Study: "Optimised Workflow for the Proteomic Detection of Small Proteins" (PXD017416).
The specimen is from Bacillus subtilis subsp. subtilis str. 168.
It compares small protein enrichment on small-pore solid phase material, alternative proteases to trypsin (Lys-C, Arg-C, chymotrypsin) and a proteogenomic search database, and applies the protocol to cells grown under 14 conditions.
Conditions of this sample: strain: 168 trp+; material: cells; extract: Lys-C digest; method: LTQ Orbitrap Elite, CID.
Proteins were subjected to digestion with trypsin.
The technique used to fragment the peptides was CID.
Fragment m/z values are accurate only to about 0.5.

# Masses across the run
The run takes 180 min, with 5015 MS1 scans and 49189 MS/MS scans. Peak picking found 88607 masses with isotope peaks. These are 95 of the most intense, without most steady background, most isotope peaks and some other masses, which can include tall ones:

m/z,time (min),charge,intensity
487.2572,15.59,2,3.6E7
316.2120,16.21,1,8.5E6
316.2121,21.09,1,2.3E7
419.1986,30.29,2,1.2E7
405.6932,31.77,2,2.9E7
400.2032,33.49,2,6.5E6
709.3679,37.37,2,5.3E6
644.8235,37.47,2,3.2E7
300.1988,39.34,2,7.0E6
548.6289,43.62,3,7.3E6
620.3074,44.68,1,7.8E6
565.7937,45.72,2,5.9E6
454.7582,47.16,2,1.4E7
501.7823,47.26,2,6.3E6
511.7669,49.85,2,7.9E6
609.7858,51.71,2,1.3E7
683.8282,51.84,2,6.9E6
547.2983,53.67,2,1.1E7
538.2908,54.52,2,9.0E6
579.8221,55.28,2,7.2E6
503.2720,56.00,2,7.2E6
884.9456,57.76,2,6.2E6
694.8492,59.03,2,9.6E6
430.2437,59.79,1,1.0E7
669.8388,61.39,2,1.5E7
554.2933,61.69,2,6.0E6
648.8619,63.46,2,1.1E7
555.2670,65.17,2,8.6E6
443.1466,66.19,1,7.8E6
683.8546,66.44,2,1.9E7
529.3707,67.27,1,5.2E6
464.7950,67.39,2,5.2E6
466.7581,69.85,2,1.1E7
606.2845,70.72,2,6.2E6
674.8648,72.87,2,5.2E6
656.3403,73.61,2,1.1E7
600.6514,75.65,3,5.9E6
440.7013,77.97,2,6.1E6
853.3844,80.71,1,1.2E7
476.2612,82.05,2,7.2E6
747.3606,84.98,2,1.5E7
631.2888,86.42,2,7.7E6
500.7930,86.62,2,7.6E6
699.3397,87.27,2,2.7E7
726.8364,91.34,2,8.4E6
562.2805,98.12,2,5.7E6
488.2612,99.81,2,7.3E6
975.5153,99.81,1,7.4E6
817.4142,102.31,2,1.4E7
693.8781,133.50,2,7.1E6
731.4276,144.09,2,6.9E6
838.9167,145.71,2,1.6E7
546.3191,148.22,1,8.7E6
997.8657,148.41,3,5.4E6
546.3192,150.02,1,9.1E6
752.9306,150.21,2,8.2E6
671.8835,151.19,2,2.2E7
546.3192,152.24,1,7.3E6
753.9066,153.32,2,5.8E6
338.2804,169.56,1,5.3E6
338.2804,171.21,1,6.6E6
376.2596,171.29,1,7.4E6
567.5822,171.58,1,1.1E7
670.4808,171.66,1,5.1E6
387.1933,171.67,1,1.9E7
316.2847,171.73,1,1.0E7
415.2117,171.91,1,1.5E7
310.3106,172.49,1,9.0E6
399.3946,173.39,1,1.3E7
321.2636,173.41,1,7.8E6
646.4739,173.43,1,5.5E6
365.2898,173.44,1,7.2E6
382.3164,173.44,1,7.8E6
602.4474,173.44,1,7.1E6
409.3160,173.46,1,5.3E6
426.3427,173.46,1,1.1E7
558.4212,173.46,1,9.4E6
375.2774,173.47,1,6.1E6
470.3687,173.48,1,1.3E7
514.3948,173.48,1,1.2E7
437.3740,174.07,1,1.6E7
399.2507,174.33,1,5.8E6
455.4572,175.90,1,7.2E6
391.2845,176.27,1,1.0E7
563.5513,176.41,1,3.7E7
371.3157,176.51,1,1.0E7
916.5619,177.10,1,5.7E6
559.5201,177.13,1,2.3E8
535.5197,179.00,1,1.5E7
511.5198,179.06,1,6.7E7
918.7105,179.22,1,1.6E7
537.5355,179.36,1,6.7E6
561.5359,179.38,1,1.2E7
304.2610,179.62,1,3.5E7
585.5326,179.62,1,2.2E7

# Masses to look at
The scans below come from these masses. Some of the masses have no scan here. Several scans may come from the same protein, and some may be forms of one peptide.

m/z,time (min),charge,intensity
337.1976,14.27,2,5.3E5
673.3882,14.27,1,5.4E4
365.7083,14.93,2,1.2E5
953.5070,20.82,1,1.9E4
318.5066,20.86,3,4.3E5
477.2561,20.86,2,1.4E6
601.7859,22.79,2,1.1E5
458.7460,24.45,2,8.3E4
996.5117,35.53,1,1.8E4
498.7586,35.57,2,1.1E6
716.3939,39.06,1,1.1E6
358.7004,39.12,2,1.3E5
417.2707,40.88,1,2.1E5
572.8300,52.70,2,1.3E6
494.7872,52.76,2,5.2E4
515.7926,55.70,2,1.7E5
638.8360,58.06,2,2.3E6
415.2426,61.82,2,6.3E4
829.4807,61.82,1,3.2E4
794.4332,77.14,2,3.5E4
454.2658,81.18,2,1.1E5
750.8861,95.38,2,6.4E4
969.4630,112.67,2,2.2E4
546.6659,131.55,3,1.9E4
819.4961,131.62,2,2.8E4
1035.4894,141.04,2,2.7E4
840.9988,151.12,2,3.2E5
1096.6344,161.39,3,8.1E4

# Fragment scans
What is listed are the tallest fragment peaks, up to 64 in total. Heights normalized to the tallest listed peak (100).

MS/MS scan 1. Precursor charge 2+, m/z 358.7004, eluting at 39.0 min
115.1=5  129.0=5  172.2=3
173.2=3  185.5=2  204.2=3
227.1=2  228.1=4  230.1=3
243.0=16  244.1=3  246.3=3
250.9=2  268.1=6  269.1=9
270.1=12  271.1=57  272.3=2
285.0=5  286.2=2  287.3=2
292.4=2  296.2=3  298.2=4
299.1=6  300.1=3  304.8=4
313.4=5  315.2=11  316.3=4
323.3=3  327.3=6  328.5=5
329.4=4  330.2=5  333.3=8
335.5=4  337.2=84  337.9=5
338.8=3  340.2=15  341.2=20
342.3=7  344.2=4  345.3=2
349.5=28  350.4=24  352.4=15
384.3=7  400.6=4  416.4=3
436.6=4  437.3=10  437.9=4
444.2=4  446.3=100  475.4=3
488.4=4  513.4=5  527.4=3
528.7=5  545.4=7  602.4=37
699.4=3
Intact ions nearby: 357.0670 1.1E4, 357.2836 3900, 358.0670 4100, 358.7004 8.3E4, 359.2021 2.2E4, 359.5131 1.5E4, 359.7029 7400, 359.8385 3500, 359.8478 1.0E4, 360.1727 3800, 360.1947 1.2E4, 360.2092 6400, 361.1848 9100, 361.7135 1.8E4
Ranked matches:
* [+43.0058]-AGVIEGK | good
Fragment assignments: 115.1 b1+ | 172.2 b2+ | 204.2 y2+ | 271.1 b3+ | 315.2 y3-H2O+ | 333.3 y3+ | 349.5 precursor-H2O++ | 384.3 b4+ | 446.3 y4+ | 513.4 b5+ | 527.4 y5-H2O+ | 545.4 y5+ | 602.4 y6+

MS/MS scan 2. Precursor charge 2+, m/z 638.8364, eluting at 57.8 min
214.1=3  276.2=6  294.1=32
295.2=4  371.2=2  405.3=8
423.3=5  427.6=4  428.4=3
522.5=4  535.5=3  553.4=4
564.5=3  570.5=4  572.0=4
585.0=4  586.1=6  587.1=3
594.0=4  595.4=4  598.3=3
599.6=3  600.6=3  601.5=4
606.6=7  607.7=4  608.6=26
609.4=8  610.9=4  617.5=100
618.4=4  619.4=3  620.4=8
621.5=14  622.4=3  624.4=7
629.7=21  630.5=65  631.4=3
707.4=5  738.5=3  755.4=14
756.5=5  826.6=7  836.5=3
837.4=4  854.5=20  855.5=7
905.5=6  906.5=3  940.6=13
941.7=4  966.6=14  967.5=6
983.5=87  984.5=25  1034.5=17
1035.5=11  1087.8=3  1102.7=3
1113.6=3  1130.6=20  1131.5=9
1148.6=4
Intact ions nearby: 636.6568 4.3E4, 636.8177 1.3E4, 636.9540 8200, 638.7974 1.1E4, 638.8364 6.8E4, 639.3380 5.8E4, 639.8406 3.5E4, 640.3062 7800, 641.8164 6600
Ranked matches: not identified

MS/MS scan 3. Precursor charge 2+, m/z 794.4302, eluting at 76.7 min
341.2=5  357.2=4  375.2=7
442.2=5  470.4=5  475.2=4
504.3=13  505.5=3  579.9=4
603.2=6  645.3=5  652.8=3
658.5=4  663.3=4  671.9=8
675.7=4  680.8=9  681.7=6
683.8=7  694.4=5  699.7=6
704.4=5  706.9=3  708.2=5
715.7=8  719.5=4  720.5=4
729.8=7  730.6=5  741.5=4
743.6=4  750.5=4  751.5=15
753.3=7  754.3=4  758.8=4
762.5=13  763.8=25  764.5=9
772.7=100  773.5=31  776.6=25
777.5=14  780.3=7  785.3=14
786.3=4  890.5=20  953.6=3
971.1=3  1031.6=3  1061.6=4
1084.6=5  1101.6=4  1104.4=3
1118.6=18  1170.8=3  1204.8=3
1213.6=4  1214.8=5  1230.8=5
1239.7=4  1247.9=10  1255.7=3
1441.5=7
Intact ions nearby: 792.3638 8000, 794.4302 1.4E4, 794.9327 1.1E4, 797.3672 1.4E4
Ranked matches:
* AGVIEGK[+43.0058]VSTVEEVK | good
Fragment assignments: 341.2 b4+ | 357.2 y3-H2O+ | 375.2 y3+ | 442.2 a5+ | 470.4 b5+ | 504.3 y4+ | 505.5 y4+ isotope | 603.2 y5+ | 671.9 b13++ or y12-H2O++ | 680.8 y12++ | 704.4 y6+ | 773.5 y7-H2O+ | 785.3 precursor-H2O++ | 890.5 y8+ | 1061.6 y9+ | 1084.6 b11+ | 1101.6 y10-NH3+ | 1118.6 y10+ | 1213.6 b12+

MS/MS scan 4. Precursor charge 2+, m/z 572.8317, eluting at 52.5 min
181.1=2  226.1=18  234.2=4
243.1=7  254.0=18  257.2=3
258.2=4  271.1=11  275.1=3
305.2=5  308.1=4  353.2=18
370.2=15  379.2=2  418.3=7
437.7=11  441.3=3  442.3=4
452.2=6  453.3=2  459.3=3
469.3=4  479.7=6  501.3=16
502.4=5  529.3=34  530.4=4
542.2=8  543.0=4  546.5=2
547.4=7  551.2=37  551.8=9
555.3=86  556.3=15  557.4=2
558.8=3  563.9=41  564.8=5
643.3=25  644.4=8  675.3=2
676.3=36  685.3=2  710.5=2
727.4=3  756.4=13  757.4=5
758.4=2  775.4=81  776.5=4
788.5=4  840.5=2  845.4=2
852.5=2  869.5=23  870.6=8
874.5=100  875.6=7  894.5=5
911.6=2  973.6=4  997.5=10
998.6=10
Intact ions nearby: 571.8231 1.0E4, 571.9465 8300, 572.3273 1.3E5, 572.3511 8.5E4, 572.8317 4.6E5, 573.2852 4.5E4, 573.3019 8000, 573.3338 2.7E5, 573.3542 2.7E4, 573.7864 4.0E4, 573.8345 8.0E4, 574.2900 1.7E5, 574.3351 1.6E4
Ranked matches:
* [+43.0058]-KVVVEEIASK | fair
* K[+43.0058]VVVEEIASK | speculative
Positional isomers that this scan does not fully resolve.
Fragment assignments (best match): 234.2 y2+ | 243.1 a2+ | 254.0 b2-NH3+ | 271.1 b2+ | 305.2 y3+ | 353.2 b3-NH3+ | 370.2 b3+ | 418.3 y4+ | 437.7 y8++ | 441.3 a4+ | 469.3 b4+ | 547.4 y5+ | 563.9 precursor-H2O++ | 676.3 y6+ | 727.4 b6+ | 775.4 y7+ | 776.5 y7+ isotope | 840.5 b7+ | 874.5 y8+ | 875.6 y8+ isotope | 894.5 b8-NH3+ | 911.6 b8+ | 973.6 y9+ | 998.6 b9+

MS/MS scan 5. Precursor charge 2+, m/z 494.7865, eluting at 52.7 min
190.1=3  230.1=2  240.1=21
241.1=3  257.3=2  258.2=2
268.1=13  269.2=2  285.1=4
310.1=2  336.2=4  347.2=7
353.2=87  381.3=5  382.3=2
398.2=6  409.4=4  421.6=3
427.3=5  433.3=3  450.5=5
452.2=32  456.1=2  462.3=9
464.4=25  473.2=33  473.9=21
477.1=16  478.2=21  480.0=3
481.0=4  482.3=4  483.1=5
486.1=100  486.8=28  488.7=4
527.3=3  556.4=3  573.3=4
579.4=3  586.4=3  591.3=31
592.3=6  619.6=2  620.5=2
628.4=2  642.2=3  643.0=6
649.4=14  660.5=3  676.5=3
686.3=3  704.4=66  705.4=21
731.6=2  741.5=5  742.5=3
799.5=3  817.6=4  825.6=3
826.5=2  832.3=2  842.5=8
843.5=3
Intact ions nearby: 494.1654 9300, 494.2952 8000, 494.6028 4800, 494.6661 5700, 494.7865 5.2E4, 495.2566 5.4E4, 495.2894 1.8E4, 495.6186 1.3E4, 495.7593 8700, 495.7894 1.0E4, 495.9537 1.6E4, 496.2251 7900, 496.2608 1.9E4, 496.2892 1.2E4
Ranked matches:
* [+43.0058]-KLIEDSIK | tentative
* K[+43.0058]LIEDSIK | speculative
Positional isomers that this scan does not fully resolve.
Fragment assignments (best match): 257.3 a2+ | 268.1 b2-NH3+ | 285.1 b2+ | 347.2 y3+ | 353.2 y6++ | 381.3 b3-NH3+ | 398.2 b3+ | 462.3 y4+ | 486.1 precursor-H2O++ | 527.3 b4+ | 573.3 y5-H2O+ | 591.3 y5+ | 592.3 y5+ isotope | 686.3 y6-H2O+ | 704.4 y6+ | 705.4 y6+ isotope | 799.5 y7-H2O+ | 842.5 b7+ | 843.5 b7+ isotope

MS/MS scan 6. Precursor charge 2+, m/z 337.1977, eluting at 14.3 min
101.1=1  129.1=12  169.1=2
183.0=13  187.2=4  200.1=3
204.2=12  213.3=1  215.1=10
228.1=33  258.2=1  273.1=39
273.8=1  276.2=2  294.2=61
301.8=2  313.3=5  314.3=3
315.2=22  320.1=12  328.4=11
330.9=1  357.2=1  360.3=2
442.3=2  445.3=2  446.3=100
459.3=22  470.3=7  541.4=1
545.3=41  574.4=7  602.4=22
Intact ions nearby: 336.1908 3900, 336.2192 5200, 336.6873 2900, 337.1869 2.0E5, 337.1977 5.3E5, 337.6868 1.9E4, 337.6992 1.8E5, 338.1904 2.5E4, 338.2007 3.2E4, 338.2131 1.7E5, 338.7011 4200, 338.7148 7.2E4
Against scan 1, this peptide measures about 43.01 Da lighter. Shared peaks include that scan's y2+, y4+, y5+ and y6+. Shifted by that mass: that scan's b2+ to 129.1, b3+ to 228.1, b5+ to 470.3.
Ranked matches:
* AGVIEGK | good
Fragment assignments: 129.1 b2+ | 187.2 y2-NH3+ | 200.1 a3+ | 204.2 y2+ | 228.1 b3+ | 273.1 y5++ | 301.8 y6++ | 313.3 a4+ | 315.2 y3-H2O+ | 328.4 precursor-H2O++ | 442.3 a5+ | 446.3 y4+ | 470.3 b5+ | 545.3 y5+ | 602.4 y6+

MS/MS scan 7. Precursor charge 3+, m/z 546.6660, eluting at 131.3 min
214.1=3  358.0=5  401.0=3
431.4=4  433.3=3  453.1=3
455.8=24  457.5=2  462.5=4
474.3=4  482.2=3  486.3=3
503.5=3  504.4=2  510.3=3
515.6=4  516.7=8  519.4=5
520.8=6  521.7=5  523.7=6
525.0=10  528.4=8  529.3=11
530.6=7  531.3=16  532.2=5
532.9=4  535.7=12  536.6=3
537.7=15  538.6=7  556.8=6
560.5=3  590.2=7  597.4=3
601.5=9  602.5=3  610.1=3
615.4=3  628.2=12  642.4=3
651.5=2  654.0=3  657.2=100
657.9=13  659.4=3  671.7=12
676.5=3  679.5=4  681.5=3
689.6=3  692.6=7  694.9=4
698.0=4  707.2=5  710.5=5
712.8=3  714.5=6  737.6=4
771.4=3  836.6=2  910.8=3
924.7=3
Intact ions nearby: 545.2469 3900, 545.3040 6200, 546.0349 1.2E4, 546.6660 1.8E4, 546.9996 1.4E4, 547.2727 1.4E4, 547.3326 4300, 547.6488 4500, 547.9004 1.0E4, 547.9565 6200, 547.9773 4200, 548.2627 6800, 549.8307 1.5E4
Ranked matches:
* IAETLSIPVIGIGAGVK | good
Fragment assignments: 431.4 y5+ | 455.8 y10++ | 528.4 b5+ | 597.4 b6-H2O+ | 601.5 y7+ | 602.5 y7+ isotope | 615.4 b6+ | 710.5 b7-H2O+ | 714.5 y8+ | 910.8 y10+ | 924.7 b9+

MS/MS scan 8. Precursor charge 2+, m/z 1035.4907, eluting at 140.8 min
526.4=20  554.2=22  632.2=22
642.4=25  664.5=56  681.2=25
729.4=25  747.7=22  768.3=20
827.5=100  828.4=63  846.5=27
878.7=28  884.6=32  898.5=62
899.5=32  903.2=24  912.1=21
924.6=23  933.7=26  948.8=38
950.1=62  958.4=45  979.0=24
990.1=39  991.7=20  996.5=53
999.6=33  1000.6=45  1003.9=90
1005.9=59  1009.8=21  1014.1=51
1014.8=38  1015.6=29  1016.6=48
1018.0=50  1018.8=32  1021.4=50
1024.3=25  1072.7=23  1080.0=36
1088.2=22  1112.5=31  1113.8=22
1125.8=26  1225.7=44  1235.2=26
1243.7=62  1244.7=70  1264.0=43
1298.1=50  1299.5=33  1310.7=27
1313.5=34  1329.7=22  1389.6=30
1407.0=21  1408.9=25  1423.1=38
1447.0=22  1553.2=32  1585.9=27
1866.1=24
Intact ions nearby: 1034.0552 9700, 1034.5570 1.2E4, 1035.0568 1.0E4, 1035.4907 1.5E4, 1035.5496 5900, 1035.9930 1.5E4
Ranked matches:
* ENEEPIVM[+15.9949]LTAYDYPAAK | tentative
Fragment assignments: 664.5 y6+ | 827.5 y7+ | 828.4 y7+ isotope | 898.5 y8+ | 899.5 y8+ isotope | 999.6 y9+ | 1112.5 y10+ | 1225.7 b11-H2O+ | 1243.7 b11+

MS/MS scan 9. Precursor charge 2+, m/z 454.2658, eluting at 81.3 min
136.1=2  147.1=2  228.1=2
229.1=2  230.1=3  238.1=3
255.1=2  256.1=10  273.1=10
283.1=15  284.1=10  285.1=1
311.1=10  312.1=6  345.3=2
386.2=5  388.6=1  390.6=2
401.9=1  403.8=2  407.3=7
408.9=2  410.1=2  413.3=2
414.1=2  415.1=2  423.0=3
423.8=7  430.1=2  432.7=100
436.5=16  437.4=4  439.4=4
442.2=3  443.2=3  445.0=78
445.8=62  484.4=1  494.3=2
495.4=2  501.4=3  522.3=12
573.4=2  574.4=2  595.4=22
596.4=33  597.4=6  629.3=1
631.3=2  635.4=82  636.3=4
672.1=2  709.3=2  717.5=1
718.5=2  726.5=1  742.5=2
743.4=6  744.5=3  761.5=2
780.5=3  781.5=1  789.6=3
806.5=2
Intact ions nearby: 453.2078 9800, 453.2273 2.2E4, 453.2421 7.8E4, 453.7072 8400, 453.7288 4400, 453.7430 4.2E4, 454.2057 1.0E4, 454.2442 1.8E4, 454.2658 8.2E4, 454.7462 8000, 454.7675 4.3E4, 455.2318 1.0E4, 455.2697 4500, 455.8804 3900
Ranked matches:
* TK[+43.0058]LDFLK | good
Fragment assignments: 255.1 b2-H2O+ | 256.1 b2-NH3+ | 273.1 b2+ | 386.2 b3+ | 403.8 y6++ | 407.3 y3+ | 445.0 precursor-H2O++ | 501.4 b4+ | 522.3 y4+ | 635.4 y5+ | 636.3 y5+ isotope | 743.4 b6-H2O+ | 761.5 b6+ | 789.6 y6-NH3+

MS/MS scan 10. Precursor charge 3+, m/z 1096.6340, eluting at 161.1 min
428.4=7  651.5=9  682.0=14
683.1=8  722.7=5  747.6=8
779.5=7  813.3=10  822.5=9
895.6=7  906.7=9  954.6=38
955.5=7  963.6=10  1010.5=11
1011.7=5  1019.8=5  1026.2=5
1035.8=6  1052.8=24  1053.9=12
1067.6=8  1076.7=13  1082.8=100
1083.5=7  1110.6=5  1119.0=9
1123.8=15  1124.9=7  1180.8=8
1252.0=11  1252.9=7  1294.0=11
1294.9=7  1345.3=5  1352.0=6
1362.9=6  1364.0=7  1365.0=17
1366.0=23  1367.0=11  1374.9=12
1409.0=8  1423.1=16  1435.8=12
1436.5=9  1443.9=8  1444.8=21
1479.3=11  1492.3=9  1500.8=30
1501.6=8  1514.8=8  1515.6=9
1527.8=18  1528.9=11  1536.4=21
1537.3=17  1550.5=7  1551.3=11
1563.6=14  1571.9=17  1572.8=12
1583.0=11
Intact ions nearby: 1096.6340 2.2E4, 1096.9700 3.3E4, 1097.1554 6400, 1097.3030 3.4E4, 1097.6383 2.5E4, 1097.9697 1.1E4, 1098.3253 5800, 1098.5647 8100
Ranked matches:
* [+43.0058]-ALAELPSREGLLSMLLSVLQAPVRNLALAAK | fair
Fragment assignments: 428.4 b4+ | 813.3 b15++ | 954.6 y18++ or y27+++ | 1035.8 y10-NH3+ | 1052.8 y10+ | 1053.9 y10+ isotope | 1067.6 b10+ | 1082.8 b20++ | 1119.0 b21++ | 1123.8 y11+ | 1124.9 y11+ isotope | 1180.8 b11+ | 1252.0 y12+ | 1252.9 y12+ isotope | 1294.0 b12+ | 1352.0 b25++ | 1362.9 b13-H2O+ | 1364.0 b13-H2O+ isotope | 1365.0 y13+ | 1443.9 b27++ | 1500.8 b28++ | 1571.9 b30++

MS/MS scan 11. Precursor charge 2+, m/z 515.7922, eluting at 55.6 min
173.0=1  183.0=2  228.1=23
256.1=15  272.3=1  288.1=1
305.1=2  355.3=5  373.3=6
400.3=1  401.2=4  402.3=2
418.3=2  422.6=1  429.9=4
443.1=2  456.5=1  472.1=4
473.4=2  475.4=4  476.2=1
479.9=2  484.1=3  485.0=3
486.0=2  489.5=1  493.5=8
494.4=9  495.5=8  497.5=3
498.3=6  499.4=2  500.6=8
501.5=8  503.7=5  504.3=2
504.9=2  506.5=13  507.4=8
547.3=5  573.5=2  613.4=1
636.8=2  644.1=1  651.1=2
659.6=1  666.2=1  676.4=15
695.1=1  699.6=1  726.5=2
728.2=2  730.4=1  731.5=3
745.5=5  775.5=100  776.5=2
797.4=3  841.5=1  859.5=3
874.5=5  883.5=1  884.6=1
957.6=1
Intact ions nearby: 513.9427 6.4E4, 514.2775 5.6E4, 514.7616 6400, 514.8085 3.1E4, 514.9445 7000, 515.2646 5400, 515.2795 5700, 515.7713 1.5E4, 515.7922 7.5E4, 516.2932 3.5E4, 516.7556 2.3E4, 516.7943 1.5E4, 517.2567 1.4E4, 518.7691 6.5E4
Ranked matches:
* [+57.0215]-VVVEEIASK | good
Fragment assignments: 228.1 a2+ | 256.1 b2+ | 355.3 b3+ | 401.2 y4-NH3+ | 418.3 y4+ | 484.1 b4+ | 506.5 precursor-H2O++ | 547.3 y5+ | 676.4 y6+ | 726.5 b6+ | 775.5 y7+ | 776.5 y7+ isotope | 797.4 b7+ | 874.5 y8+

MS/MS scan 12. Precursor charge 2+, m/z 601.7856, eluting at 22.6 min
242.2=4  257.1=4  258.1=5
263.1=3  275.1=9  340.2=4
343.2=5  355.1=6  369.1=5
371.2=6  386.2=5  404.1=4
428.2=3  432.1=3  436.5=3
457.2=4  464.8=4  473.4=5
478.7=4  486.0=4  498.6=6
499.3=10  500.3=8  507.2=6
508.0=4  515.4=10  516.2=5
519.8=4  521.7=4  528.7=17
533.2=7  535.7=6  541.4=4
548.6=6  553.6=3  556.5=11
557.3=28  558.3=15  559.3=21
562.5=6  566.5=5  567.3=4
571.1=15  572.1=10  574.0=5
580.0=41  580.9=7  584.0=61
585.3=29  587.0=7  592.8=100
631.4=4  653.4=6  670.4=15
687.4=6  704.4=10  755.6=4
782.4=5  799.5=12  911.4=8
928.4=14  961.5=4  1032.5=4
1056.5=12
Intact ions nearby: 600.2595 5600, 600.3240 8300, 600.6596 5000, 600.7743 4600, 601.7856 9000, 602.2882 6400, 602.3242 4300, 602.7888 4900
Ranked matches:
* AVAEQK[+43.0058]EEQGA | good
Fragment assignments: 242.2 b3+ | 258.1 y3-NH3+ | 275.1 y3+ | 343.2 a4+ | 371.2 b4+ | 386.2 y4-H2O+ | 404.1 y4+ | 499.3 b5+ | 528.7 b9++ | 533.2 y5+ | 557.3 b10++ or y10-H2O++ | 592.8 precursor-H2O++ | 653.4 b6-NH3+ | 670.4 b6+ | 687.4 y6-NH3+ | 704.4 y6+ | 782.4 b7-NH3+ | 799.5 b7+ | 911.4 b8-NH3+ | 928.4 b8+ | 961.5 y8+ | 1032.5 y9+ | 1056.5 b9+

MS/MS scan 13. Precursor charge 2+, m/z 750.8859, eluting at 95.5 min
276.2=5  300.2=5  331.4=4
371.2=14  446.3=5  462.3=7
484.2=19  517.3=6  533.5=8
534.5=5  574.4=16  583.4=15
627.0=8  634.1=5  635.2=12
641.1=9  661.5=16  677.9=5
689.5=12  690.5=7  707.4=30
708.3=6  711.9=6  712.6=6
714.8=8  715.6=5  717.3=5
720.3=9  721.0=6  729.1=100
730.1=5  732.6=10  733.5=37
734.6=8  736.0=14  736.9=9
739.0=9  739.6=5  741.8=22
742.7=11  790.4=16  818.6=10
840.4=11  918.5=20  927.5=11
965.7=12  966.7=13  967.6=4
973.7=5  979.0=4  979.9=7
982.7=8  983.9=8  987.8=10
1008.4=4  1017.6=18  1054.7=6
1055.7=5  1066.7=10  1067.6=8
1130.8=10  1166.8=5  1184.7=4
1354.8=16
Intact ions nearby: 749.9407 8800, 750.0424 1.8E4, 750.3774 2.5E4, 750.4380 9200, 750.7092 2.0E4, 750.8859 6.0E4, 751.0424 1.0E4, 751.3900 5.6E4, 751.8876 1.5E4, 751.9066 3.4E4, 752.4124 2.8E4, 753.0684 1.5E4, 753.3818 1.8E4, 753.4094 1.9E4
Ranked matches:
* [+43.0058]-NAAAIVQESGADALK | good
Fragment assignments: 300.2 b3+ | 371.2 b4+ | 446.3 y4+ | 484.2 b5+ | 517.3 y5+ | 574.4 y6+ | 583.4 b6+ | 661.5 y7+ | 741.8 precursor-H2O++ | 790.4 y8+ | 840.4 b8+ | 918.5 y9+ | 927.5 b9+ | 1017.6 y10+ | 1130.8 y11+ | 1184.7 y12-NH3+ | 1354.8 b14+

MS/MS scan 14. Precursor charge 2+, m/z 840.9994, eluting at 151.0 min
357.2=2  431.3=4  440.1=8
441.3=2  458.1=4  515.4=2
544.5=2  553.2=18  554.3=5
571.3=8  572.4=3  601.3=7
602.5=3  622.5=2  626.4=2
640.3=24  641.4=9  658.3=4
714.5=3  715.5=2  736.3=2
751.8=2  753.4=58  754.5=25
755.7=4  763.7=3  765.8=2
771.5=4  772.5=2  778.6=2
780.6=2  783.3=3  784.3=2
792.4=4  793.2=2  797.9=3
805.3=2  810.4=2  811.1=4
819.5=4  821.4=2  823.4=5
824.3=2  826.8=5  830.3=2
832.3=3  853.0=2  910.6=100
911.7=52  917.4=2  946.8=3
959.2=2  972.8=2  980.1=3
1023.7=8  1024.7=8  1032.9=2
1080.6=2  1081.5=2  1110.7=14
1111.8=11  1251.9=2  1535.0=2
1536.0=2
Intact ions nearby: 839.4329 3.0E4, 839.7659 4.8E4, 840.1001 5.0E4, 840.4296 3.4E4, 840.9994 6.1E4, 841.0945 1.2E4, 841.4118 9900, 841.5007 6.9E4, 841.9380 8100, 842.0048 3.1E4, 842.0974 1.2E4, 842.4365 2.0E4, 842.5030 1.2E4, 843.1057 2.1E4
Compared with scan 7, the neutral mass is about 43.01 Da heavier. The peaks in common include that scan's y5+, y7+, y8+ and y10+. Shifted by that mass: scan 7's b5+ to 571.3, b6+ to 658.3.
Ranked matches:
* [+43.0058]-IAETLSIPVIGIGAGVK | fair
Fragment assignments: 357.2 b3+ | 431.3 y5+ | 440.1 b4-H2O+ | 458.1 b4+ | 544.5 y6+ | 553.2 b5-H2O+ | 571.3 b5+ | 572.4 b5+ isotope | 601.3 y7+ | 602.5 y7+ isotope | 640.3 b6-H2O+ | 641.4 b6-H2O+ isotope | 658.3 b6+ | 714.5 y8+ | 753.4 b7-H2O+ | 754.5 b7-H2O+ isotope | 771.5 b7+ | 772.5 b7+ isotope | 910.6 y10+ | 911.7 y10+ isotope | 1023.7 y11+ | 1080.6 b10+ | 1110.7 y12+ | 1111.8 y12+ isotope

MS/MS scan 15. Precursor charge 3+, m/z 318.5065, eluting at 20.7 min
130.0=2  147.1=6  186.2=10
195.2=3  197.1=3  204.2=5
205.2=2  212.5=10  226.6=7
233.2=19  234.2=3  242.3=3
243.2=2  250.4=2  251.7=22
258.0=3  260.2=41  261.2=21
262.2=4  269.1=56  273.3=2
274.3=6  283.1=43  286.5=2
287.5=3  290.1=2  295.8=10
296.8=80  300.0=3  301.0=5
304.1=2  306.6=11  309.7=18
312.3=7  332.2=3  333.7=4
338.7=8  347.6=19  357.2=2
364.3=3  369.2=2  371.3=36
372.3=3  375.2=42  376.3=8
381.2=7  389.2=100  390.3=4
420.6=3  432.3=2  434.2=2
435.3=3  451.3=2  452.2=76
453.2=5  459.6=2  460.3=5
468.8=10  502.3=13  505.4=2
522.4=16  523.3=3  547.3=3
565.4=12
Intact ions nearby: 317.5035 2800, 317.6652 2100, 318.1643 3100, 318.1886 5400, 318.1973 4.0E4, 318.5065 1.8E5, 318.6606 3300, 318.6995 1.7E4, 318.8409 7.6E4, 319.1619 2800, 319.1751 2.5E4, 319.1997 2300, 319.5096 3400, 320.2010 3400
Ranked matches:
* NHEALEIK | firm
Fragment assignments: 147.1 y1+ | 251.7 y4++ | 260.2 y2+ | 283.1 b5++ | 347.6 b6++ | 371.3 y3-H2O+ | 381.2 b3+ | 389.2 y3+ | 390.3 y3+ isotope | 452.2 b4+ | 453.2 b4+ isotope | 502.3 y4+ | 565.4 b5+

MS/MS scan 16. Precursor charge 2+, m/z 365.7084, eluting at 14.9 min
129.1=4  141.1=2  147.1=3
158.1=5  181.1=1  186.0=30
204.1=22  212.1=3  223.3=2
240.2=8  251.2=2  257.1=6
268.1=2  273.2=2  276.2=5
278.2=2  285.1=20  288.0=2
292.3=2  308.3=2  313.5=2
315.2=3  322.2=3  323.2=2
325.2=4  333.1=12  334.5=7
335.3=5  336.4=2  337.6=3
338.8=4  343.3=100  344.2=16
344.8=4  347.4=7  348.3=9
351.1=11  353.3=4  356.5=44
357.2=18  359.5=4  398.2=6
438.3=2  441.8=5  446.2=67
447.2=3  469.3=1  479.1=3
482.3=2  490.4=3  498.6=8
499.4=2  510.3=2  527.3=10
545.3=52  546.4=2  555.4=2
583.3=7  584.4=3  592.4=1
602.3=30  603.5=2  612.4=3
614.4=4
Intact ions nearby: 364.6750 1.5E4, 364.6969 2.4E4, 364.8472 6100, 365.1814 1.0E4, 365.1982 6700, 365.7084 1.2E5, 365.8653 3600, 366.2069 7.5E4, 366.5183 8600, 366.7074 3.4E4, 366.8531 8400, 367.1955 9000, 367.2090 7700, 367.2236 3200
Against scan 6, this peptide measures about 57.02 Da heavier. The peaks in common include that scan's y2+, y4+, y5+ and y6+. Shifted by that mass: that scan's b2+ to 186.0, b3+ to 285.1, b5+ to 527.3.
Ranked matches:
* [+57.0215]-AGVIEGK | fair
Fragment assignments: 147.1 y1+ | 158.1 a2+ | 186.0 b2+ | 204.1 y2+ | 257.1 a3+ | 285.1 b3+ | 315.2 y3-H2O+ | 333.1 y3+ | 356.5 precursor-H2O++ | 398.2 b4+ | 446.2 y4+ | 447.2 y4+ isotope | 527.3 b5+ | 545.3 y5+ | 546.4 y5+ isotope | 602.3 y6+ | 603.5 y6+ isotope

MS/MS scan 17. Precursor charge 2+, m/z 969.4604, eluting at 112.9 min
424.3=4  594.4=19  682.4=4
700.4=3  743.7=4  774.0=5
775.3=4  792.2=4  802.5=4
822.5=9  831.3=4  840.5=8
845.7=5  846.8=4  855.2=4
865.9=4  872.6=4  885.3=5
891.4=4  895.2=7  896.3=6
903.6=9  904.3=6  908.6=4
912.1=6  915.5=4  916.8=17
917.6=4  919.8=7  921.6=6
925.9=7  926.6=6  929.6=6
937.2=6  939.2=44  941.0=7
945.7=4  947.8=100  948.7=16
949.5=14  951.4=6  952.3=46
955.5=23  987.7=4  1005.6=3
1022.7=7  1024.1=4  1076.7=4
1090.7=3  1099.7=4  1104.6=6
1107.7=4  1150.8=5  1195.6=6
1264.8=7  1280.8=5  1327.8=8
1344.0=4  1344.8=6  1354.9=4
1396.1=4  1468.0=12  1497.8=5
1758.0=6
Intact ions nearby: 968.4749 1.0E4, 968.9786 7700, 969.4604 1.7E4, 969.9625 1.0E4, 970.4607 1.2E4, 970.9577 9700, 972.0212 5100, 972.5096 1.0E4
Ranked matches:
* [+43.0058]-HSFQMNQTVLDGLYGGK | good
Fragment assignments: 424.3 y4+ | 594.4 y6+ | 822.5 y8+ | 903.6 y9-H2O+ | 916.8 b7+ | 917.6 b7+ isotope | 921.6 y9+ | 1005.6 y10-NH3+ | 1022.7 y10+ | 1099.7 b9-NH3+ | 1150.8 y11+ | 1264.8 y12+ | 1327.8 b11-NH3+ | 1344.8 b11+ | 1497.8 b13-NH3+ | 1758.0 y16+

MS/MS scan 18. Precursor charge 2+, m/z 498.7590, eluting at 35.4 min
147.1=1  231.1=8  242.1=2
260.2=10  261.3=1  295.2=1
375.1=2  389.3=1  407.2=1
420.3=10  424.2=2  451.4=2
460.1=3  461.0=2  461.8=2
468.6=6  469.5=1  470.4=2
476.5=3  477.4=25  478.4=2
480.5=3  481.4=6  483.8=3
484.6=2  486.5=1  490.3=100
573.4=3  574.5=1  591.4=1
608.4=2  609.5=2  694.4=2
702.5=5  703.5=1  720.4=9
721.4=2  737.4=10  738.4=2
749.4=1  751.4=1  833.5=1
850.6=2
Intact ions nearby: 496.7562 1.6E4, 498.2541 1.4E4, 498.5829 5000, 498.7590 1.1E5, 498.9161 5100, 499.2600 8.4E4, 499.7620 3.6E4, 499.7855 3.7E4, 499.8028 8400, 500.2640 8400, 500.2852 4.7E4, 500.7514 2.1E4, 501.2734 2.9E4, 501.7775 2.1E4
Ranked matches:
* [+43.0058]-NHEALEIK | good
Fragment assignments: 260.2 y2+ | 420.3 y7++ | 573.4 y5+ | 574.5 y5+ isotope | 608.4 b5+ | 702.5 y6+ | 703.5 y6+ isotope | 720.4 b6-NH3+ | 721.4 b6-NH3+ isotope | 737.4 b6+ | 738.4 b6+ isotope | 850.6 b7+

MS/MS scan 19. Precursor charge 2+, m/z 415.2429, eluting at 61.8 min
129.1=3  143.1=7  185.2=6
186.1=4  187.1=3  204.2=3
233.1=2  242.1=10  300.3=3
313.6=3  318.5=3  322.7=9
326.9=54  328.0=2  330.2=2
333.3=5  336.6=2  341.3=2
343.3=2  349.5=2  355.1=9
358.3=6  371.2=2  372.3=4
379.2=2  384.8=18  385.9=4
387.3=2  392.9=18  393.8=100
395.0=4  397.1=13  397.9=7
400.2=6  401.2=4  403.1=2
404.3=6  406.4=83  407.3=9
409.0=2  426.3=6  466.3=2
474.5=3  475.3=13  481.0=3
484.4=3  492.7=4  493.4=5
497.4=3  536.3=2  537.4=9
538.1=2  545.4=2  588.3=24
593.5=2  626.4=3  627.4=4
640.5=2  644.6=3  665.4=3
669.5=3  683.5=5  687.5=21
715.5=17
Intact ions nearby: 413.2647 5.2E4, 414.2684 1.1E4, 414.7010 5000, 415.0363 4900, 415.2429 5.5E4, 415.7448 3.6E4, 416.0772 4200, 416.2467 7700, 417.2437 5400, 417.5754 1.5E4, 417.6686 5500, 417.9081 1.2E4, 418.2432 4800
Ranked matches:
* [+43.0058]-VVIAAGEK | good
Fragment assignments: 129.1 y1-H2O+ | 143.1 b1+ | 242.1 b2+ | 333.3 y3+ | 404.3 y4+ | 406.4 precursor-H2O++ | 426.3 b4+ | 475.3 y5+ | 497.4 b5+ | 536.3 b6-H2O+ | 537.4 b6-NH3+ | 588.3 y6+ | 665.4 b7-H2O+ | 669.5 y7-H2O+ | 683.5 b7+ | 687.5 y7+

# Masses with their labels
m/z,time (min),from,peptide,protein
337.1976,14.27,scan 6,AGVIEGK,rplJ
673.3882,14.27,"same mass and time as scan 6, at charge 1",AGVIEGK,rplJ
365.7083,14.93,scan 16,[+57.0215]-AGVIEGK (uncertain),"rplJ, if the peptide is right"
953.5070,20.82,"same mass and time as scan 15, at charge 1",NHEALEIK,rplJ
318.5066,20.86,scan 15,NHEALEIK,rplJ
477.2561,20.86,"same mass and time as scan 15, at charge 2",NHEALEIK,rplJ
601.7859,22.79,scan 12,AVAEQK[+43.0058]EEQGA,rplJ
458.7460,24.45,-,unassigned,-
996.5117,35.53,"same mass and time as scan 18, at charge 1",[+43.0058]-NHEALEIK,rplJ
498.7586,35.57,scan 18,[+43.0058]-NHEALEIK,rplJ
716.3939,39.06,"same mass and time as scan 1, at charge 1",[+43.0058]-AGVIEGK,rplJ
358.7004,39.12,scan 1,[+43.0058]-AGVIEGK,rplJ
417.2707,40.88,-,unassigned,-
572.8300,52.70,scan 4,[+43.0058]-KVVVEEIASK (site uncertain),rplJ
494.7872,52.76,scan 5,[+43.0058]-KLIEDSIK (site uncertain),panB
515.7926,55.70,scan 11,[+57.0215]-VVVEEIASK,rplJ
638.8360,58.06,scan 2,unassigned,-
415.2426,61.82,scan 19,[+43.0058]-VVIAAGEK,ydhE
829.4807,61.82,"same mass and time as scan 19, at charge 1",[+43.0058]-VVIAAGEK,ydhE
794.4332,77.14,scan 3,AGVIEGK[+43.0058]VSTVEEVK,rplJ
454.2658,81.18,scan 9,TK[+43.0058]LDFLK,panB
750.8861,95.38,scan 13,[+43.0058]-NAAAIVQESGADALK,panB
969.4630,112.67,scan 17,[+43.0058]-HSFQMNQTVLDGLYGGK,panB
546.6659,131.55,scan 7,IAETLSIPVIGIGAGVK,panB
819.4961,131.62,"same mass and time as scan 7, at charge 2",IAETLSIPVIGIGAGVK,panB
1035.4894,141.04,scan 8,ENEEPIVM[+15.9949]LTAYDYPAAK (uncertain),-
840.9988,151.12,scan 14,[+43.0058]-IAETLSIPVIGIGAGVK (uncertain),"panB, if the peptide is right"
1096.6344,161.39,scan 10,[+43.0058]-ALAELPSREGLLSMLLSVLQAPVRNLALAAK (uncertain),"rplJ, if the peptide is right"

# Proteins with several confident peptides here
- Scans 1, 3, 4, 6, 11, 12, 15 and 18: 6 peptides of Large ribosomal subunit protein uL10 (rplJ, P42923). These scans cover residues 9-18, 102-124 and 156-166 of its 166 residues. Scans 10 and 16 may belong here too.
- Scans 5, 7, 9, 13 and 17: 5 peptides of 3-methyl-2-oxobutanoate hydroxymethyltransferase (panB, P52996). These scans cover residues 3-9, 98-112, 162-169, 191-207 and 261-277 of its 277 residues. Scan 14 may belong here too.